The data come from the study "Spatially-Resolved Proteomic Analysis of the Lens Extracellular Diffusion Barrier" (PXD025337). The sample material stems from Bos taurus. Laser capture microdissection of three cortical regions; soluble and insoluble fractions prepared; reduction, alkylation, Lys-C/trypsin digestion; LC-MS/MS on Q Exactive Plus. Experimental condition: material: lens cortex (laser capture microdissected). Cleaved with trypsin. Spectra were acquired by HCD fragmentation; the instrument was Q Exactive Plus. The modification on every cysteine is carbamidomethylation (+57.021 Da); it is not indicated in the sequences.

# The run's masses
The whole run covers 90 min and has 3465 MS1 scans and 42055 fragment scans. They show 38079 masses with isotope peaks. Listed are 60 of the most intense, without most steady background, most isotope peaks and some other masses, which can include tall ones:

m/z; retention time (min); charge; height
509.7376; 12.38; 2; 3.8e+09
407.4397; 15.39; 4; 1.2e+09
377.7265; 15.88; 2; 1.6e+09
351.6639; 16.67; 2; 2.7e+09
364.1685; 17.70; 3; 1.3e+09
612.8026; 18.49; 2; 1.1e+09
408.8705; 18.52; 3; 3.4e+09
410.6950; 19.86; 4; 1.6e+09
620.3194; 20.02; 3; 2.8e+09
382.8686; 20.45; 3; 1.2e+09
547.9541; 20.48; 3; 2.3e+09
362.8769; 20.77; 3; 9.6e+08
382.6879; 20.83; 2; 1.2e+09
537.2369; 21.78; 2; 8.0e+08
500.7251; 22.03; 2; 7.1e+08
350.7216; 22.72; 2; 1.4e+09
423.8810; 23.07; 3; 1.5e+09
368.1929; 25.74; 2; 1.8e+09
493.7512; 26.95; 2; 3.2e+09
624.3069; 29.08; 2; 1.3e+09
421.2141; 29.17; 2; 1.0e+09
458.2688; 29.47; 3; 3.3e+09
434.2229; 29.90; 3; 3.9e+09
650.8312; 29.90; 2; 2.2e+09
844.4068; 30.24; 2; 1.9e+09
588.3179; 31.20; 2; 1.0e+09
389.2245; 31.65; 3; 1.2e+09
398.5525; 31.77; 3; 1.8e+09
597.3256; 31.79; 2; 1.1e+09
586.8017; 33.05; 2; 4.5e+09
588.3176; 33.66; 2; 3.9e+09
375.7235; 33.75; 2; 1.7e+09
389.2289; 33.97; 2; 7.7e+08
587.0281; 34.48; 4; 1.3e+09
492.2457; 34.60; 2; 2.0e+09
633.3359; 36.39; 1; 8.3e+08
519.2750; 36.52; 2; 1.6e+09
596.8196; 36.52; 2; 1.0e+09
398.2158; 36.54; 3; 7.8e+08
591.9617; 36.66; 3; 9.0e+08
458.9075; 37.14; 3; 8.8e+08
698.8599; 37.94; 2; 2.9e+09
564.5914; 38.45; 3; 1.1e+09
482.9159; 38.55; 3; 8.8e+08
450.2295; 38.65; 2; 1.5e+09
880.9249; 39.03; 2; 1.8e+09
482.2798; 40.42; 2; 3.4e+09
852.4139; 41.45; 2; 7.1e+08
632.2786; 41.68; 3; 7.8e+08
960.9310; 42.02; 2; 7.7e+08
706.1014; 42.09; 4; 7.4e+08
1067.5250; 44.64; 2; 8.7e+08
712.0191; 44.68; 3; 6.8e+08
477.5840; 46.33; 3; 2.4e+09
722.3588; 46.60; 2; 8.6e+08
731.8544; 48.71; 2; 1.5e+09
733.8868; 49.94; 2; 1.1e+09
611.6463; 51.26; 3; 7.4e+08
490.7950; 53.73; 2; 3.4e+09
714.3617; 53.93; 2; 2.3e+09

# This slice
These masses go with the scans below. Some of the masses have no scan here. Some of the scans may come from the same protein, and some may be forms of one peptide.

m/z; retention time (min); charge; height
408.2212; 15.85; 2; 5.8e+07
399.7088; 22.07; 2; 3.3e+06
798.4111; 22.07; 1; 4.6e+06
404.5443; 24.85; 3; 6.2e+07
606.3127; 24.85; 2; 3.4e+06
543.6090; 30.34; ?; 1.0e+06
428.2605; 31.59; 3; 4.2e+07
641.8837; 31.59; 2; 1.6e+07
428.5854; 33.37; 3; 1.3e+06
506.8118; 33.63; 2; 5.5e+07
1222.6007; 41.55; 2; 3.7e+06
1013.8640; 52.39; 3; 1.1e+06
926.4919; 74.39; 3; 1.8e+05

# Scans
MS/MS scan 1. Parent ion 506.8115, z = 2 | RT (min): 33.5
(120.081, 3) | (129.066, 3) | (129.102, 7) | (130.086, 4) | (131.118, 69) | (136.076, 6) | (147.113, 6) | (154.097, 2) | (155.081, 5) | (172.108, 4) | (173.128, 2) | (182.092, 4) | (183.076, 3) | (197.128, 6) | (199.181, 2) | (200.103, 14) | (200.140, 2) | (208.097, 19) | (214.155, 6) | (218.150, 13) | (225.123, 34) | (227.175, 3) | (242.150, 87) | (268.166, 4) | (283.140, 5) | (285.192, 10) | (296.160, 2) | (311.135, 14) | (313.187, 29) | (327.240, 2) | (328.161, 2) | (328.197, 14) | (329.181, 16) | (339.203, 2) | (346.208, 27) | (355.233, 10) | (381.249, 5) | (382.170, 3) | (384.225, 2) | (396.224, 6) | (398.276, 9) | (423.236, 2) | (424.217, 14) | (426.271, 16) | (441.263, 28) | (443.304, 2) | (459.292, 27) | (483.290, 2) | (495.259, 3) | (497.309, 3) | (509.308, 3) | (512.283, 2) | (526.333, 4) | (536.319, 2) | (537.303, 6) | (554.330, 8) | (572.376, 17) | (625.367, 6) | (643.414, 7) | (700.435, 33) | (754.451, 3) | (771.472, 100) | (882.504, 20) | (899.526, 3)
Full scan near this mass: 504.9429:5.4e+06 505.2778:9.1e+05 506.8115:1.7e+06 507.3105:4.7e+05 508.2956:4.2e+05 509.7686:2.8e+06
Assignment: LQAGALLQAK, high
Ion assignments:
* 147.113 = y1
* 218.150 = y2
* 346.208 = y3
* 459.292 = y4
* 572.376 = y5
* 643.414 = y6
* 700.435 = y7
* 771.472 = y8
* 899.526 = y9
* 242.150 = b2
* 313.187 = b3
* 554.330 = b6
* 129.102 = y1-H2O
* 130.086 = y1-NH3
* 200.140 = y2-H2O
* 328.197 = y3-H2O
* 329.181 = y3-NH3
* 754.451 = y8-NH3
* 882.504 = y9-NH3
* 225.123 = b2-NH3
* 296.160 = b3-NH3
* 423.236 = b5-H2O
* 424.217 = b5-NH3
* 536.319 = b6-H2O
* 537.303 = b6-NH3
* 214.155 = a2
* 285.192 = a3
* 526.333 = a6
* 129.066 = int(AG)
* 172.108 = int(QA-CO)
* 199.181 = int(LL-CO)
* 200.103 = int(QA)
* 227.175 = int(LL)
* 328.161 = int(QAGA)
* 355.233 = int(LLQ)
* 426.271 = int(ALLQ)

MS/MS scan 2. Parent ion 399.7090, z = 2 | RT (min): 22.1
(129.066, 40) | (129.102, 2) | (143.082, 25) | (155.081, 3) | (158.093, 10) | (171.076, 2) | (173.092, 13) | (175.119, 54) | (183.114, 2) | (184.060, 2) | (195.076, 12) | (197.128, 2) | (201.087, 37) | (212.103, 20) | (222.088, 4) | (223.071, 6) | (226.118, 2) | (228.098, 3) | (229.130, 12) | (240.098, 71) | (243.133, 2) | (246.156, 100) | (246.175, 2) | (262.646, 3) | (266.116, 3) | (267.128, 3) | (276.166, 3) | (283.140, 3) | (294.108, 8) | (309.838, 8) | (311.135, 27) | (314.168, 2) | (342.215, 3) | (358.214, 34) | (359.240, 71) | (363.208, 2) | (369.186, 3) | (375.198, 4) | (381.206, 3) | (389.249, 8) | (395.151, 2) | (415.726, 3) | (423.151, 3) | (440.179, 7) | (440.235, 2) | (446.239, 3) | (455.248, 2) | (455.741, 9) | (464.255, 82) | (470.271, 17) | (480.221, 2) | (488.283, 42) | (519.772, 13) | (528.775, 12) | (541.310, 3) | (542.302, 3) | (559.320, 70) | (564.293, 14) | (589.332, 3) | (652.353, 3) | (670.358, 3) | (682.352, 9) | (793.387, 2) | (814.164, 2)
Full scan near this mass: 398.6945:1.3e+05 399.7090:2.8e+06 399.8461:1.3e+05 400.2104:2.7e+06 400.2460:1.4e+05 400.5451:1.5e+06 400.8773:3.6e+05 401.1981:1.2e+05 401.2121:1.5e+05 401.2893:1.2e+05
Assignment: [Gln->pyro-Glu]-QQAELAR, high
Ion assignments:
* 175.119 = y1
* 246.156 = y2
* 359.240 = y3
* 488.283 = y4
* 559.320 = y5
* 240.098 = b2
* 311.135 = b3
* 440.179 = b4
* 158.093 = y1-NH3
* 229.130 = y2-NH3
* 342.215 = y3-NH3
* 470.271 = y4-H2O
* 541.310 = y5-H2O
* 670.358 = y6-NH3
* 222.088 = b2-H2O
* 223.071 = b2-NH3
* 294.108 = b3-NH3
* 423.151 = b4-NH3
* 212.103 = a2
* 283.140 = a3
* 173.092 = int(AE-CO)
* 201.087 = int(AE)
* 243.133 = int(EL)

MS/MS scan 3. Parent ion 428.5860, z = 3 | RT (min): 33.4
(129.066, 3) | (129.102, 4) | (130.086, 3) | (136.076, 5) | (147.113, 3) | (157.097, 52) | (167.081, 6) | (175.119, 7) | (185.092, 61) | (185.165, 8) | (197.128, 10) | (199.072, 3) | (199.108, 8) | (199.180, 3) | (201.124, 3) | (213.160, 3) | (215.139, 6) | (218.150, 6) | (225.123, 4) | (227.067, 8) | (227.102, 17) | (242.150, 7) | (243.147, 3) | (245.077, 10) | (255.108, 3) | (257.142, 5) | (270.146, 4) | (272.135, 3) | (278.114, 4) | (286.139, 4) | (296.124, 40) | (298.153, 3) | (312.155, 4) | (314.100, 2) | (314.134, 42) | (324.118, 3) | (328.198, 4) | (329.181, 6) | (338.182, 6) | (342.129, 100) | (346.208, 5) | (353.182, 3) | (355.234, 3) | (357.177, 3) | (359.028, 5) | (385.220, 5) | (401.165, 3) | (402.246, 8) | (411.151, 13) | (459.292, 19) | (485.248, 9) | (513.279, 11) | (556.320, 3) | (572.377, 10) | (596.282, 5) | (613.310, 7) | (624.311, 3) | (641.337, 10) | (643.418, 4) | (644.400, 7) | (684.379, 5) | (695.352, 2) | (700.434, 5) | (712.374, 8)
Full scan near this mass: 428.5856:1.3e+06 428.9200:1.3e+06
Relative to scan 1, the neutral mass is about 271.13 Da heavier. The peaks in common include scan 1's y1, y2, y3, y4, y5, y6 and y7. Shifted by that mass: scan 1's b2 to 513.279 (b4 here).
Assignment: N[Deamidated]RLQAGALLQAK, high
Ion assignments:
* 147.113 = y1
* 218.150 = y2
* 346.208 = y3
* 459.292 = y4
* 572.377 = y5
* 643.418 = y6
* 700.434 = y7
* 272.135 = b2
* 385.220 = b3
* 513.279 = b4
* 257.142 = b4++
* 641.337 = b6
* 712.374 = b7
* 129.102 = y1-H2O
* 130.086 = y1-NH3
* 201.124 = y2-NH3
* 328.198 = y3-H2O
* 329.181 = y3-NH3
* 255.108 = b2-NH3
* 624.311 = b6-NH3
* 695.352 = b7-NH3
* 684.379 = a7

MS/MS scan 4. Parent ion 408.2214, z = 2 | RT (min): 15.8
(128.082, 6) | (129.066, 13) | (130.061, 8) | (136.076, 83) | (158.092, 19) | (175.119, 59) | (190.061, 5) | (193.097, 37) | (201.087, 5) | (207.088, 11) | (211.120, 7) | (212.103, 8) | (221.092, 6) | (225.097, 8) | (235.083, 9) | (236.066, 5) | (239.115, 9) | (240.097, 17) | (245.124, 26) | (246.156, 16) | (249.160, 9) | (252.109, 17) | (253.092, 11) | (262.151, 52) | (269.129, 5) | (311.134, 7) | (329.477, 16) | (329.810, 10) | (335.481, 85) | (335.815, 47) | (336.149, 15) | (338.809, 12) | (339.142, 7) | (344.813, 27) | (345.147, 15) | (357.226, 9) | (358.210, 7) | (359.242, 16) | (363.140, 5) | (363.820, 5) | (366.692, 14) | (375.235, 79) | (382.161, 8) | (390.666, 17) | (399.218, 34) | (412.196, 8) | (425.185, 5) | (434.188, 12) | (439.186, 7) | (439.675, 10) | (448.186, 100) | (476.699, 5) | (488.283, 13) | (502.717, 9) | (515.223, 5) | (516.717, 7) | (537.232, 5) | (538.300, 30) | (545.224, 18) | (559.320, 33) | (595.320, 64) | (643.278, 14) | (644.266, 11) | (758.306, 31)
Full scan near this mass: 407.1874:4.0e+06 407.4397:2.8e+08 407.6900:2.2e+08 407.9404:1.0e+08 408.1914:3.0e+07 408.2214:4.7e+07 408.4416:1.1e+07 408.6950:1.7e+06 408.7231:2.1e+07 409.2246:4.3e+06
Compared with scan 2, this peptide measures about 17.02 Da heavier. Shared peaks include that scan's y1, y2, y3, y4 and y5.
Assignment: QQAELAR, high
Ion assignments:
* 175.119 = y1
* 246.156 = y2
* 359.242 = y3
* 488.283 = y4
* 559.320 = y5
* 158.092 = y1-NH3
* 239.115 = b2-H2O
* 240.097 = b2-NH3
* 311.134 = b3-NH3
* 399.218 = precursor-H2O++

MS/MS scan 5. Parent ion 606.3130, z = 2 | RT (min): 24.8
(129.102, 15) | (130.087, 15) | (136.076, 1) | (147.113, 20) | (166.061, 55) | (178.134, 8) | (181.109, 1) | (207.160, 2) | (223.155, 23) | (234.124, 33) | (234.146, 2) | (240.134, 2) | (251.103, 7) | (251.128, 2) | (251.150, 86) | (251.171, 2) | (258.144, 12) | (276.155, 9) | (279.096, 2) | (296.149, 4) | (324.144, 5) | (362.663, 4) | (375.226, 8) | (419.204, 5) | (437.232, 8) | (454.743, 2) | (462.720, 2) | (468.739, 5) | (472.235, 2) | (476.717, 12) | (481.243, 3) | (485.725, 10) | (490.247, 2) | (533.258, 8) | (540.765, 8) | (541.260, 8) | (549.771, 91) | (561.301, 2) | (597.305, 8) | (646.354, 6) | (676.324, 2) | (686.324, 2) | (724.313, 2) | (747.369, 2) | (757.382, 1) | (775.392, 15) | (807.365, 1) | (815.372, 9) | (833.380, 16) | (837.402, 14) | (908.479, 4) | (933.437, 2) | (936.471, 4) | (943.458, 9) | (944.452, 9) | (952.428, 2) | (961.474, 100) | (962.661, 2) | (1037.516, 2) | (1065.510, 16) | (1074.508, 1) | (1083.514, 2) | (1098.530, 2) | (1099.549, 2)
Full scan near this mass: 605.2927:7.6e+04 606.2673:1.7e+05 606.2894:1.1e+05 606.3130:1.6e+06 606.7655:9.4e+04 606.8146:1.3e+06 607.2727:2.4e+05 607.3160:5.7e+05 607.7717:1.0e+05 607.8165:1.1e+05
Assignment: IHWERDVEK, high
Ion assignments:
* 147.113 = y1
* 276.155 = y2
* 375.226 = y3
* 490.247 = y4
* 646.354 = y5
* 775.392 = y6
* 961.474 = y7
* 481.243 = y7++
* 1098.530 = y8
* 549.771 = y8++
* 251.150 = b2
* 437.232 = b3
* 837.402 = b6
* 419.204 = b6++
* 936.471 = b7
* 468.739 = b7++
* 1065.510 = b8
* 533.258 = b8++
* 129.102 = y1-H2O
* 130.087 = y1-NH3
* 258.144 = y2-H2O
* 472.235 = y4-H2O
* 757.382 = y6-H2O
* 943.458 = y7-H2O
* 944.452 = y7-NH3
* 540.765 = y8-H2O++
* 541.260 = y8-NH3++
* 223.155 = a2
* 908.479 = a7
* 1037.516 = a8
* 597.305 = precursor-H2O++
* 296.149 = int(HW-CO)
* 324.144 = int(HW)

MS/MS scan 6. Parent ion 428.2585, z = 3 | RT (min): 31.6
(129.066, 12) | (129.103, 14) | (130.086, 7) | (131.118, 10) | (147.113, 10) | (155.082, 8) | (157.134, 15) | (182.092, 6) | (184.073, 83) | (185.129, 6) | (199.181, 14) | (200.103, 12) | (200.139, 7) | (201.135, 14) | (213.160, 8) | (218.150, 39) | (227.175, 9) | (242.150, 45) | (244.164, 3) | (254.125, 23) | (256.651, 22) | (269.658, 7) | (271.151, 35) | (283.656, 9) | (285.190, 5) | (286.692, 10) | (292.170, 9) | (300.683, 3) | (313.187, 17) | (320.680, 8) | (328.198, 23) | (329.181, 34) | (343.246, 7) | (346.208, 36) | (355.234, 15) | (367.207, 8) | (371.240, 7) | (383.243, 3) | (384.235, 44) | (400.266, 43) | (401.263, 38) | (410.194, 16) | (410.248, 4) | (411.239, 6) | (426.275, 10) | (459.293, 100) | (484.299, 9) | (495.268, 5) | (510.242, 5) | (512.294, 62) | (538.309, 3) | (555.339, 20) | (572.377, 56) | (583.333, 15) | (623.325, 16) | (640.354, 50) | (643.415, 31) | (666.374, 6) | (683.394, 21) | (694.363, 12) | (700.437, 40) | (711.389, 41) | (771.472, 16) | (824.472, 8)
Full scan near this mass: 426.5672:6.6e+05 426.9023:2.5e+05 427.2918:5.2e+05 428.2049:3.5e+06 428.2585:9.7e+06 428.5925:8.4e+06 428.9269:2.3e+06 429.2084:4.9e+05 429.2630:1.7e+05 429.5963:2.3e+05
Compared with scan 3, the neutral mass is about 0.98 Da lighter. Shared peaks include that scan's y1, y2, y3, y4, y5, y6 and y7. Shifted by that mass, divided by the ion's charge: that scan's b2 to 271.151, b3 to 384.235, b4 to 512.294, b4++ to 256.651, b6 to 640.354.
Assignment: NRLQAGALLQAK, high
Ion assignments:
* 147.113 = y1
* 218.150 = y2
* 346.208 = y3
* 459.293 = y4
* 572.377 = y5
* 286.692 = y5++
* 643.415 = y6
* 700.437 = y7
* 771.472 = y8
* 271.151 = b2
* 384.235 = b3
* 512.294 = b4
* 256.651 = b4++
* 583.333 = b5
* 292.170 = b5++
* 640.354 = b6
* 320.680 = b6++
* 711.389 = b7
* 824.472 = b8
* 129.103 = y1-H2O
* 130.086 = y1-NH3
* 200.139 = y2-H2O
* 328.198 = y3-H2O
* 329.181 = y3-NH3
* 254.125 = b2-NH3
* 367.207 = b3-NH3
* 495.268 = b4-NH3
* 283.656 = b5-NH3++
* 623.325 = b6-NH3
* 694.363 = b7-NH3
* 484.299 = a4
* 555.339 = a5
* 683.394 = a7
* 129.066 = int(AG)
* 157.134 = int(AL-CO)
* 185.129 = int(AL)
* 199.181 = int(LL-CO)
* 200.103 = int(QA)
* 227.175 = int(LL)
* 242.150 = int(LQ)
* 313.187 = int(LQA)
* 355.234 = int(LLQ)

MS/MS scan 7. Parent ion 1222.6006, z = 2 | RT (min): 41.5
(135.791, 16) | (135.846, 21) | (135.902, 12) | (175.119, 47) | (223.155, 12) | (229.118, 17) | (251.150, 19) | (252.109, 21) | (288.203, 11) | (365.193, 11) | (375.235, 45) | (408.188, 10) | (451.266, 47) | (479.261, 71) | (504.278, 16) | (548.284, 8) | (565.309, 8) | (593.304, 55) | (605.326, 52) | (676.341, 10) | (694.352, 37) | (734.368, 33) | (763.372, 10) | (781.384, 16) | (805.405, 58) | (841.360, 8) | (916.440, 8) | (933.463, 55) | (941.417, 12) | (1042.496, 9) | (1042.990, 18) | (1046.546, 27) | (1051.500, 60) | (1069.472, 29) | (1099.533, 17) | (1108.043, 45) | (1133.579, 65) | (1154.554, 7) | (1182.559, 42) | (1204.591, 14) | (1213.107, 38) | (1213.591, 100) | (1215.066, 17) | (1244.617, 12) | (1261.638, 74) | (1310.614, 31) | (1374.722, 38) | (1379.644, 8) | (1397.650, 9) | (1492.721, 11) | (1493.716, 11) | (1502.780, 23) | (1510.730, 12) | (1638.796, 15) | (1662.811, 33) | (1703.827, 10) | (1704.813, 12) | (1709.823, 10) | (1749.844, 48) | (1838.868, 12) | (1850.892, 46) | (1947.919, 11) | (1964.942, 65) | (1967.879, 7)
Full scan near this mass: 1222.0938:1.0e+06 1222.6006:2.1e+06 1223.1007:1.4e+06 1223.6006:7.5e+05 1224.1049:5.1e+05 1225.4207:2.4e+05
Assignment: VELHNTSCQIQSLQAETESLR as its M+1 isotope, high
Ion assignments:
* 175.119 = y1
* 288.203 = y2
* 375.235 = y3
* 504.278 = y4
* 605.326 = y5
* 734.368 = y6
* 805.405 = y7
* 933.463 = y8
* 1046.546 = y9
* 1133.579 = y10
* 1261.638 = y11
* 1374.722 = y12
* 1502.780 = y13
* 1662.811 = y14
* 1749.844 = y15
* 1850.892 = y16
* 1964.942 = y17
* 1051.500 = y18++
* 1108.043 = y19++
* 229.118 = b2
* 479.261 = b4
* 593.304 = b5
* 694.352 = b6
* 781.384 = b7
* 941.417 = b8
* 1069.472 = b9
* 1182.559 = b10
* 1310.614 = b11
* 1397.650 = b12
* 1510.730 = b13
* 1638.796 = b14
* 1709.823 = b15
* 1838.868 = b16
* 916.440 = y8-NH3
* 1244.617 = y11-NH3
* 1947.919 = y17-NH3
* 1042.496 = y18-H2O++
* 1042.990 = y18-NH3++
* 1099.533 = y19-NH3++
* 676.341 = b6-H2O
* 763.372 = b7-H2O
* 1379.644 = b12-H2O
* 1492.721 = b13-H2O
* 1493.716 = b13-NH3
* 451.266 = a4
* 565.309 = a5
* 1154.554 = a10
* 1213.591 = precursor-NH3++
* 223.155 = int(LH-CO)
* 251.150 = int(LH)
* 252.109 = int(HN)
* 365.193 = int(LHN)

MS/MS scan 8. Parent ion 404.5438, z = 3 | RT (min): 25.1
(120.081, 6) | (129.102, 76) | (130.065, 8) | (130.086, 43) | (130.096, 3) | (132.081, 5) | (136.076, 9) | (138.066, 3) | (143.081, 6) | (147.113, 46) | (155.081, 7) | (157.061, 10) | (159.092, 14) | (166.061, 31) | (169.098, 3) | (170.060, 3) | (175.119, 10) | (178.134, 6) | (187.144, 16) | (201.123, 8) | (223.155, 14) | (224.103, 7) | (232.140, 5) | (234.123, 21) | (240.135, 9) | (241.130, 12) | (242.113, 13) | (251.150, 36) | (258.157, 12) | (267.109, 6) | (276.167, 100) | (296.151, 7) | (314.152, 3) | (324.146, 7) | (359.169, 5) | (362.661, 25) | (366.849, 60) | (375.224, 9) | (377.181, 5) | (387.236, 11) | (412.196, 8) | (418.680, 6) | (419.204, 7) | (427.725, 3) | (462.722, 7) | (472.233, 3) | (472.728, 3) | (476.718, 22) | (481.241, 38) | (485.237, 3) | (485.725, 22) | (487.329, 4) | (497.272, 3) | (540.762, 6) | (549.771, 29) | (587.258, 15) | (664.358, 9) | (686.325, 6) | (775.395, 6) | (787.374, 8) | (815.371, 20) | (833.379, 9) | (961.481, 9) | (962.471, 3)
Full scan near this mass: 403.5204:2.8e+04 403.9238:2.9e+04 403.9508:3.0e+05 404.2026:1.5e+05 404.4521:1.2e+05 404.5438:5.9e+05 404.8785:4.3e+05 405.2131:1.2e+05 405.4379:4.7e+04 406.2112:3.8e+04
Same neutral mass as scan 5, in a different charge state and at about the same time. The peaks in common include scan 5's b2, b6++, y1, y3, y6, y7, y7++ and y8++.
Assignment: IHWERDVEK, high
Ion assignments:
* 147.113 = y1
* 375.224 = y3
* 775.395 = y6
* 961.481 = y7
* 481.241 = y7++
* 549.771 = y8++
* 366.849 = y8+++
* 251.150 = b2
* 419.204 = b6++
* 129.102 = y1-H2O
* 130.086 = y1-NH3
* 472.728 = y7-NH3++
* 540.762 = y8-H2O++
* 223.155 = a2
* 472.233 = int(WER)
* 587.258 = int(WERD)
* 159.092 = imm(W)

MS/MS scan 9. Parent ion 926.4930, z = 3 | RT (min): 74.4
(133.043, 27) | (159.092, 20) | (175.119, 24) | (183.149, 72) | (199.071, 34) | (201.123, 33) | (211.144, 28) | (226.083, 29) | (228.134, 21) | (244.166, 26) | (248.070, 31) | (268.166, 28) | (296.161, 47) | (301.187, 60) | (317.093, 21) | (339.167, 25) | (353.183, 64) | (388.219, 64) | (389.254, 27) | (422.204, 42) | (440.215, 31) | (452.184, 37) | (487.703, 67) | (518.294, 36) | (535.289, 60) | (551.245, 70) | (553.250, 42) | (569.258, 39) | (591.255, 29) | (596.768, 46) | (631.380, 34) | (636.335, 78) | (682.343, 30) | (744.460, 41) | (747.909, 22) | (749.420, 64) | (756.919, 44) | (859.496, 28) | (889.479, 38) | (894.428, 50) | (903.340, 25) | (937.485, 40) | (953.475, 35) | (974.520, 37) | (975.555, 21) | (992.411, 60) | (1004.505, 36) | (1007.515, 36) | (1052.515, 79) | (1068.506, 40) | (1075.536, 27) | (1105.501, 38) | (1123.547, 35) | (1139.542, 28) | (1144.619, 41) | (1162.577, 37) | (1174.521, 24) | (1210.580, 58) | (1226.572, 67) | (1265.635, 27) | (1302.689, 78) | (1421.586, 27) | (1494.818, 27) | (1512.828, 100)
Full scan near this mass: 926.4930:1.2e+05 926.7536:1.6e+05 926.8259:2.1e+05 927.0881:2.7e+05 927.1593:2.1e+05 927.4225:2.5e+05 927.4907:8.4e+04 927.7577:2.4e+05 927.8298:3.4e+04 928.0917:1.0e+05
Assignment: [Gln->pyro-Glu]-QLAGSELEQLNVPIGTGLDDILETIR, high
Ion assignments:
* 175.119 = y1
* 389.254 = y3
* 518.294 = y4
* 631.380 = y5
* 744.460 = y6
* 859.496 = y7
* 974.520 = y8
* 1144.619 = y10
* 1302.689 = y12
* 1512.828 = y14
* 756.919 = y14++
* 889.479 = y25+++
* 296.161 = b3
* 353.183 = b4
* 440.215 = b5
* 569.258 = b6
* 682.343 = b7
* 1052.515 = b10
* 1265.635 = b12
* 1494.818 = y14-H2O
* 747.909 = y14-H2O++
* 422.204 = b5-H2O
* 551.245 = b6-H2O
* 268.166 = a3
* 183.149 = int(PI-CO)
* 211.144 = int(PI)
* 228.134 = int(LN)

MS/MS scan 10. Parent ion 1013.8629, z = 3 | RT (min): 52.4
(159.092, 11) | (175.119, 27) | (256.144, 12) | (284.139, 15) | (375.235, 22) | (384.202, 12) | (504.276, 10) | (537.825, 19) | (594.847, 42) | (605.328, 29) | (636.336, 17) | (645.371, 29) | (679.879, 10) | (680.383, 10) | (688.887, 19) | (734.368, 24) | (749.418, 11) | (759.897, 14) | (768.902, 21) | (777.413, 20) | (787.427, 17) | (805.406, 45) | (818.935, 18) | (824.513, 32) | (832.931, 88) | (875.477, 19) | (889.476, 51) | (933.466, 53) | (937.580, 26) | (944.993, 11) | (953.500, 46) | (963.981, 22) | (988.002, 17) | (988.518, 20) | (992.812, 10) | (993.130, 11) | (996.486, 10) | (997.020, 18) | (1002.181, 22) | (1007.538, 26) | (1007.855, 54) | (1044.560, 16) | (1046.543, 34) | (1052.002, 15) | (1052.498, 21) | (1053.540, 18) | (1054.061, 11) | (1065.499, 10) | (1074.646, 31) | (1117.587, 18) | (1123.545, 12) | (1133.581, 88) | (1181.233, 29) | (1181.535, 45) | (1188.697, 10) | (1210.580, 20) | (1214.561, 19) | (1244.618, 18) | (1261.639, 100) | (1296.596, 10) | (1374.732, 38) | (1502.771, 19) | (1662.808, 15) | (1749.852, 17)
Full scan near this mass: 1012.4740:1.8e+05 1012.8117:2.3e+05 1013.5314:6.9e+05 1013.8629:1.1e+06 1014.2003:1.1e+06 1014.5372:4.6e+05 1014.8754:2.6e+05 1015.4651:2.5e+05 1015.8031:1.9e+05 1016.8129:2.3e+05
Assignment: LAAALRVELHNTSCQIQSLQAETESLR as its M+1 isotope, high
Ion assignments:
* 175.119 = y1
* 375.235 = y3
* 504.276 = y4
* 605.328 = y5
* 734.368 = y6
* 805.406 = y7
* 933.466 = y8
* 1046.543 = y9
* 1133.581 = y10
* 1261.639 = y11
* 1374.732 = y12
* 1502.771 = y13
* 1662.808 = y14
* 1749.852 = y15
* 824.513 = b8
* 937.580 = b9
* 1074.646 = b10
* 537.825 = b10++
* 1188.697 = b11
* 594.847 = b11++
* 645.371 = b12++
* 688.887 = b13++
* 768.902 = b14++
* 832.931 = b15++
* 889.476 = b16++
* 953.500 = b17++
* 997.020 = b18++
* 1117.587 = b20++
* 1244.618 = y11-NH3
* 679.879 = b13-H2O++
* 680.383 = b13-NH3++
* 759.897 = b14-H2O++
* 944.993 = b17-NH3++
* 988.002 = b18-H2O++
* 988.518 = b18-NH3++
* 1044.560 = b19-H2O++
* 1007.538 = precursor-H2O+++
* 1007.855 = precursor-NH3+++

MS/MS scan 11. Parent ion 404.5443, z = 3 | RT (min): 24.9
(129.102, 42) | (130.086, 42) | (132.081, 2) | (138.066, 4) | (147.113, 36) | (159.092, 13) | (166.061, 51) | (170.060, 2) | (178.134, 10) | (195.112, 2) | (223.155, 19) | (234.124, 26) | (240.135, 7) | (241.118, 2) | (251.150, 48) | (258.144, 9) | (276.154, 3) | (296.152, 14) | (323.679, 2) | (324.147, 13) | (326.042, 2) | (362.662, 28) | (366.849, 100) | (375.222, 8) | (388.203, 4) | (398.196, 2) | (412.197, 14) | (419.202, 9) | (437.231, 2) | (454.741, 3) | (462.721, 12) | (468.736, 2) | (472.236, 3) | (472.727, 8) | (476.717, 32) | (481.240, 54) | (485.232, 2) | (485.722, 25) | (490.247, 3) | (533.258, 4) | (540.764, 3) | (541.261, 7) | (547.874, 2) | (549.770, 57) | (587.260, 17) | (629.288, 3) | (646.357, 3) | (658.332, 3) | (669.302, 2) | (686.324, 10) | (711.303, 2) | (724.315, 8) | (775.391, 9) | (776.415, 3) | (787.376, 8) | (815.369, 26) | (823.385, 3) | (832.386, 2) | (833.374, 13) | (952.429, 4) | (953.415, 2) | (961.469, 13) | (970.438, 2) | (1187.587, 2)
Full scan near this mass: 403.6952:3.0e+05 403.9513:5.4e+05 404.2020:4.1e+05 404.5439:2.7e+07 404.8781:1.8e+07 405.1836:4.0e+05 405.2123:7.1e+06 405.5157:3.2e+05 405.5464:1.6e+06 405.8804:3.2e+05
The same neutral mass as scan 5, at another charge and at about the same time. Shared peaks include scan 5's y2, y3, y4, y5, y6, y7, y7++ and y8++.
Assignment: IHWERDVEK, high
Ion assignments:
* 147.113 = y1
* 276.154 = y2
* 375.222 = y3
* 490.247 = y4
* 646.357 = y5
* 323.679 = y5++
* 775.391 = y6
* 388.203 = y6++
* 961.469 = y7
* 481.240 = y7++
* 549.770 = y8++
* 366.849 = y8+++
* 251.150 = b2
* 437.231 = b3
* 419.202 = b6++
* 468.736 = b7++
* 533.258 = b8++
* 129.102 = y1-H2O
* 130.086 = y1-NH3
* 258.144 = y2-H2O
* 472.236 = y4-H2O
* 472.727 = y7-NH3++
* 540.764 = y8-H2O++
* 541.261 = y8-NH3++
* 223.155 = a2
* 296.152 = int(HW-CO)
* 324.147 = int(HW)
* 587.260 = int(WERD)
* 159.092 = imm(W)

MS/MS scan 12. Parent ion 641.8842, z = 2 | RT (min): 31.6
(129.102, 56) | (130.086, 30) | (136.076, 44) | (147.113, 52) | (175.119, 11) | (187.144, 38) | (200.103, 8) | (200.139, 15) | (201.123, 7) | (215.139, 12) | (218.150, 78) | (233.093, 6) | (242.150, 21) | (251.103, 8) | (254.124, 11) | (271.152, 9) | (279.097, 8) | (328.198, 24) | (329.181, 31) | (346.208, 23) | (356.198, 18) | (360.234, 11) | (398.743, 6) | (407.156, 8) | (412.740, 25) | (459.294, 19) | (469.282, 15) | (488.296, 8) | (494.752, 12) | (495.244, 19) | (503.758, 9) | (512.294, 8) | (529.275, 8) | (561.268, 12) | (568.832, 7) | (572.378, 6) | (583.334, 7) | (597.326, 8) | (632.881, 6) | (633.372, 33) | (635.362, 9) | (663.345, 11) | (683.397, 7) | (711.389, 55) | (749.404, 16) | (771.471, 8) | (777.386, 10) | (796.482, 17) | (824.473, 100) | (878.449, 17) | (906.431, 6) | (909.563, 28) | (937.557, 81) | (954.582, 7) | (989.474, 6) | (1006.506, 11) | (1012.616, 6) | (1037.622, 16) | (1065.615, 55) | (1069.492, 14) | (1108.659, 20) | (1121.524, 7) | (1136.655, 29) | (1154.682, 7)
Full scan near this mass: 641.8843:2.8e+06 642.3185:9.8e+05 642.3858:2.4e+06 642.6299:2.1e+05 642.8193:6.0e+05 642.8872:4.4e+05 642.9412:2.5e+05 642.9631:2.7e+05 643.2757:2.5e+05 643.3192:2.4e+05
The same neutral mass as scan 6, at another charge and at about the same time. Recurring here: that scan's b7, b8, y1, y2, y3, y4, y5 and y8.
Assignment: NRLQAGALLQAK, high
Ion assignments:
* 147.113 = y1
* 218.150 = y2
* 346.208 = y3
* 459.294 = y4
* 572.378 = y5
* 771.471 = y8
* 1012.616 = y10
* 271.152 = b2
* 512.294 = b4
* 583.334 = b5
* 711.389 = b7
* 356.198 = b7++
* 824.473 = b8
* 412.740 = b8++
* 937.557 = b9
* 469.282 = b9++
* 1065.615 = b10
* 1136.655 = b11
* 568.832 = b11++
* 129.102 = y1-H2O
* 130.086 = y1-NH3
* 200.139 = y2-H2O
* 201.123 = y2-NH3
* 328.198 = y3-H2O
* 329.181 = y3-NH3
* 254.124 = b2-NH3
* 683.397 = a7
* 796.482 = a8
* 909.563 = a9
* 1037.622 = a10
* 1108.659 = a11
* 632.881 = precursor-H2O++
* 633.372 = precursor-NH3++
* 200.103 = int(QA)
* 242.150 = int(LQ)

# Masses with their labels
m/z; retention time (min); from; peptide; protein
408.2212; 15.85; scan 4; QQAELAR; BFSP2
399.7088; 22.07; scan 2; [Gln->pyro-Glu]-QQAELAR; BFSP2
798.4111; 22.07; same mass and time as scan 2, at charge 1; [Gln->pyro-Glu]-QQAELAR; BFSP2
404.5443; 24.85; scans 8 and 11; IHWERDVEK; BFSP2
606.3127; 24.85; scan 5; IHWERDVEK; BFSP2
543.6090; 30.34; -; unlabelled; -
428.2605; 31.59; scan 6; NRLQAGALLQAK; BFSP2
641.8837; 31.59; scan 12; NRLQAGALLQAK; BFSP2
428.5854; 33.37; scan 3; N[Deamidated]RLQAGALLQAK; BFSP2
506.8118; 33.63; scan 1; LQAGALLQAK; BFSP2
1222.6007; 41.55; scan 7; VELHNTSCQIQSLQAETESLR as its M+1 isotope; BFSP2
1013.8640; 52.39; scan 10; LAAALRVELHNTSCQIQSLQAETESLR as its M+1 isotope; BFSP2
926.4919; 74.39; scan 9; [Gln->pyro-Glu]-QLAGSELEQLNVPIGTGLDDILETIR; BFSP2

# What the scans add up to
- Scans 1, 2, 3, 4, 5, 6, 7, 8, 9, 10, 11 and 12: 7 peptides of Phakinin (BFSP2, Q28177). These scans cover residues 251-304 and 313-339 of its 415 residues.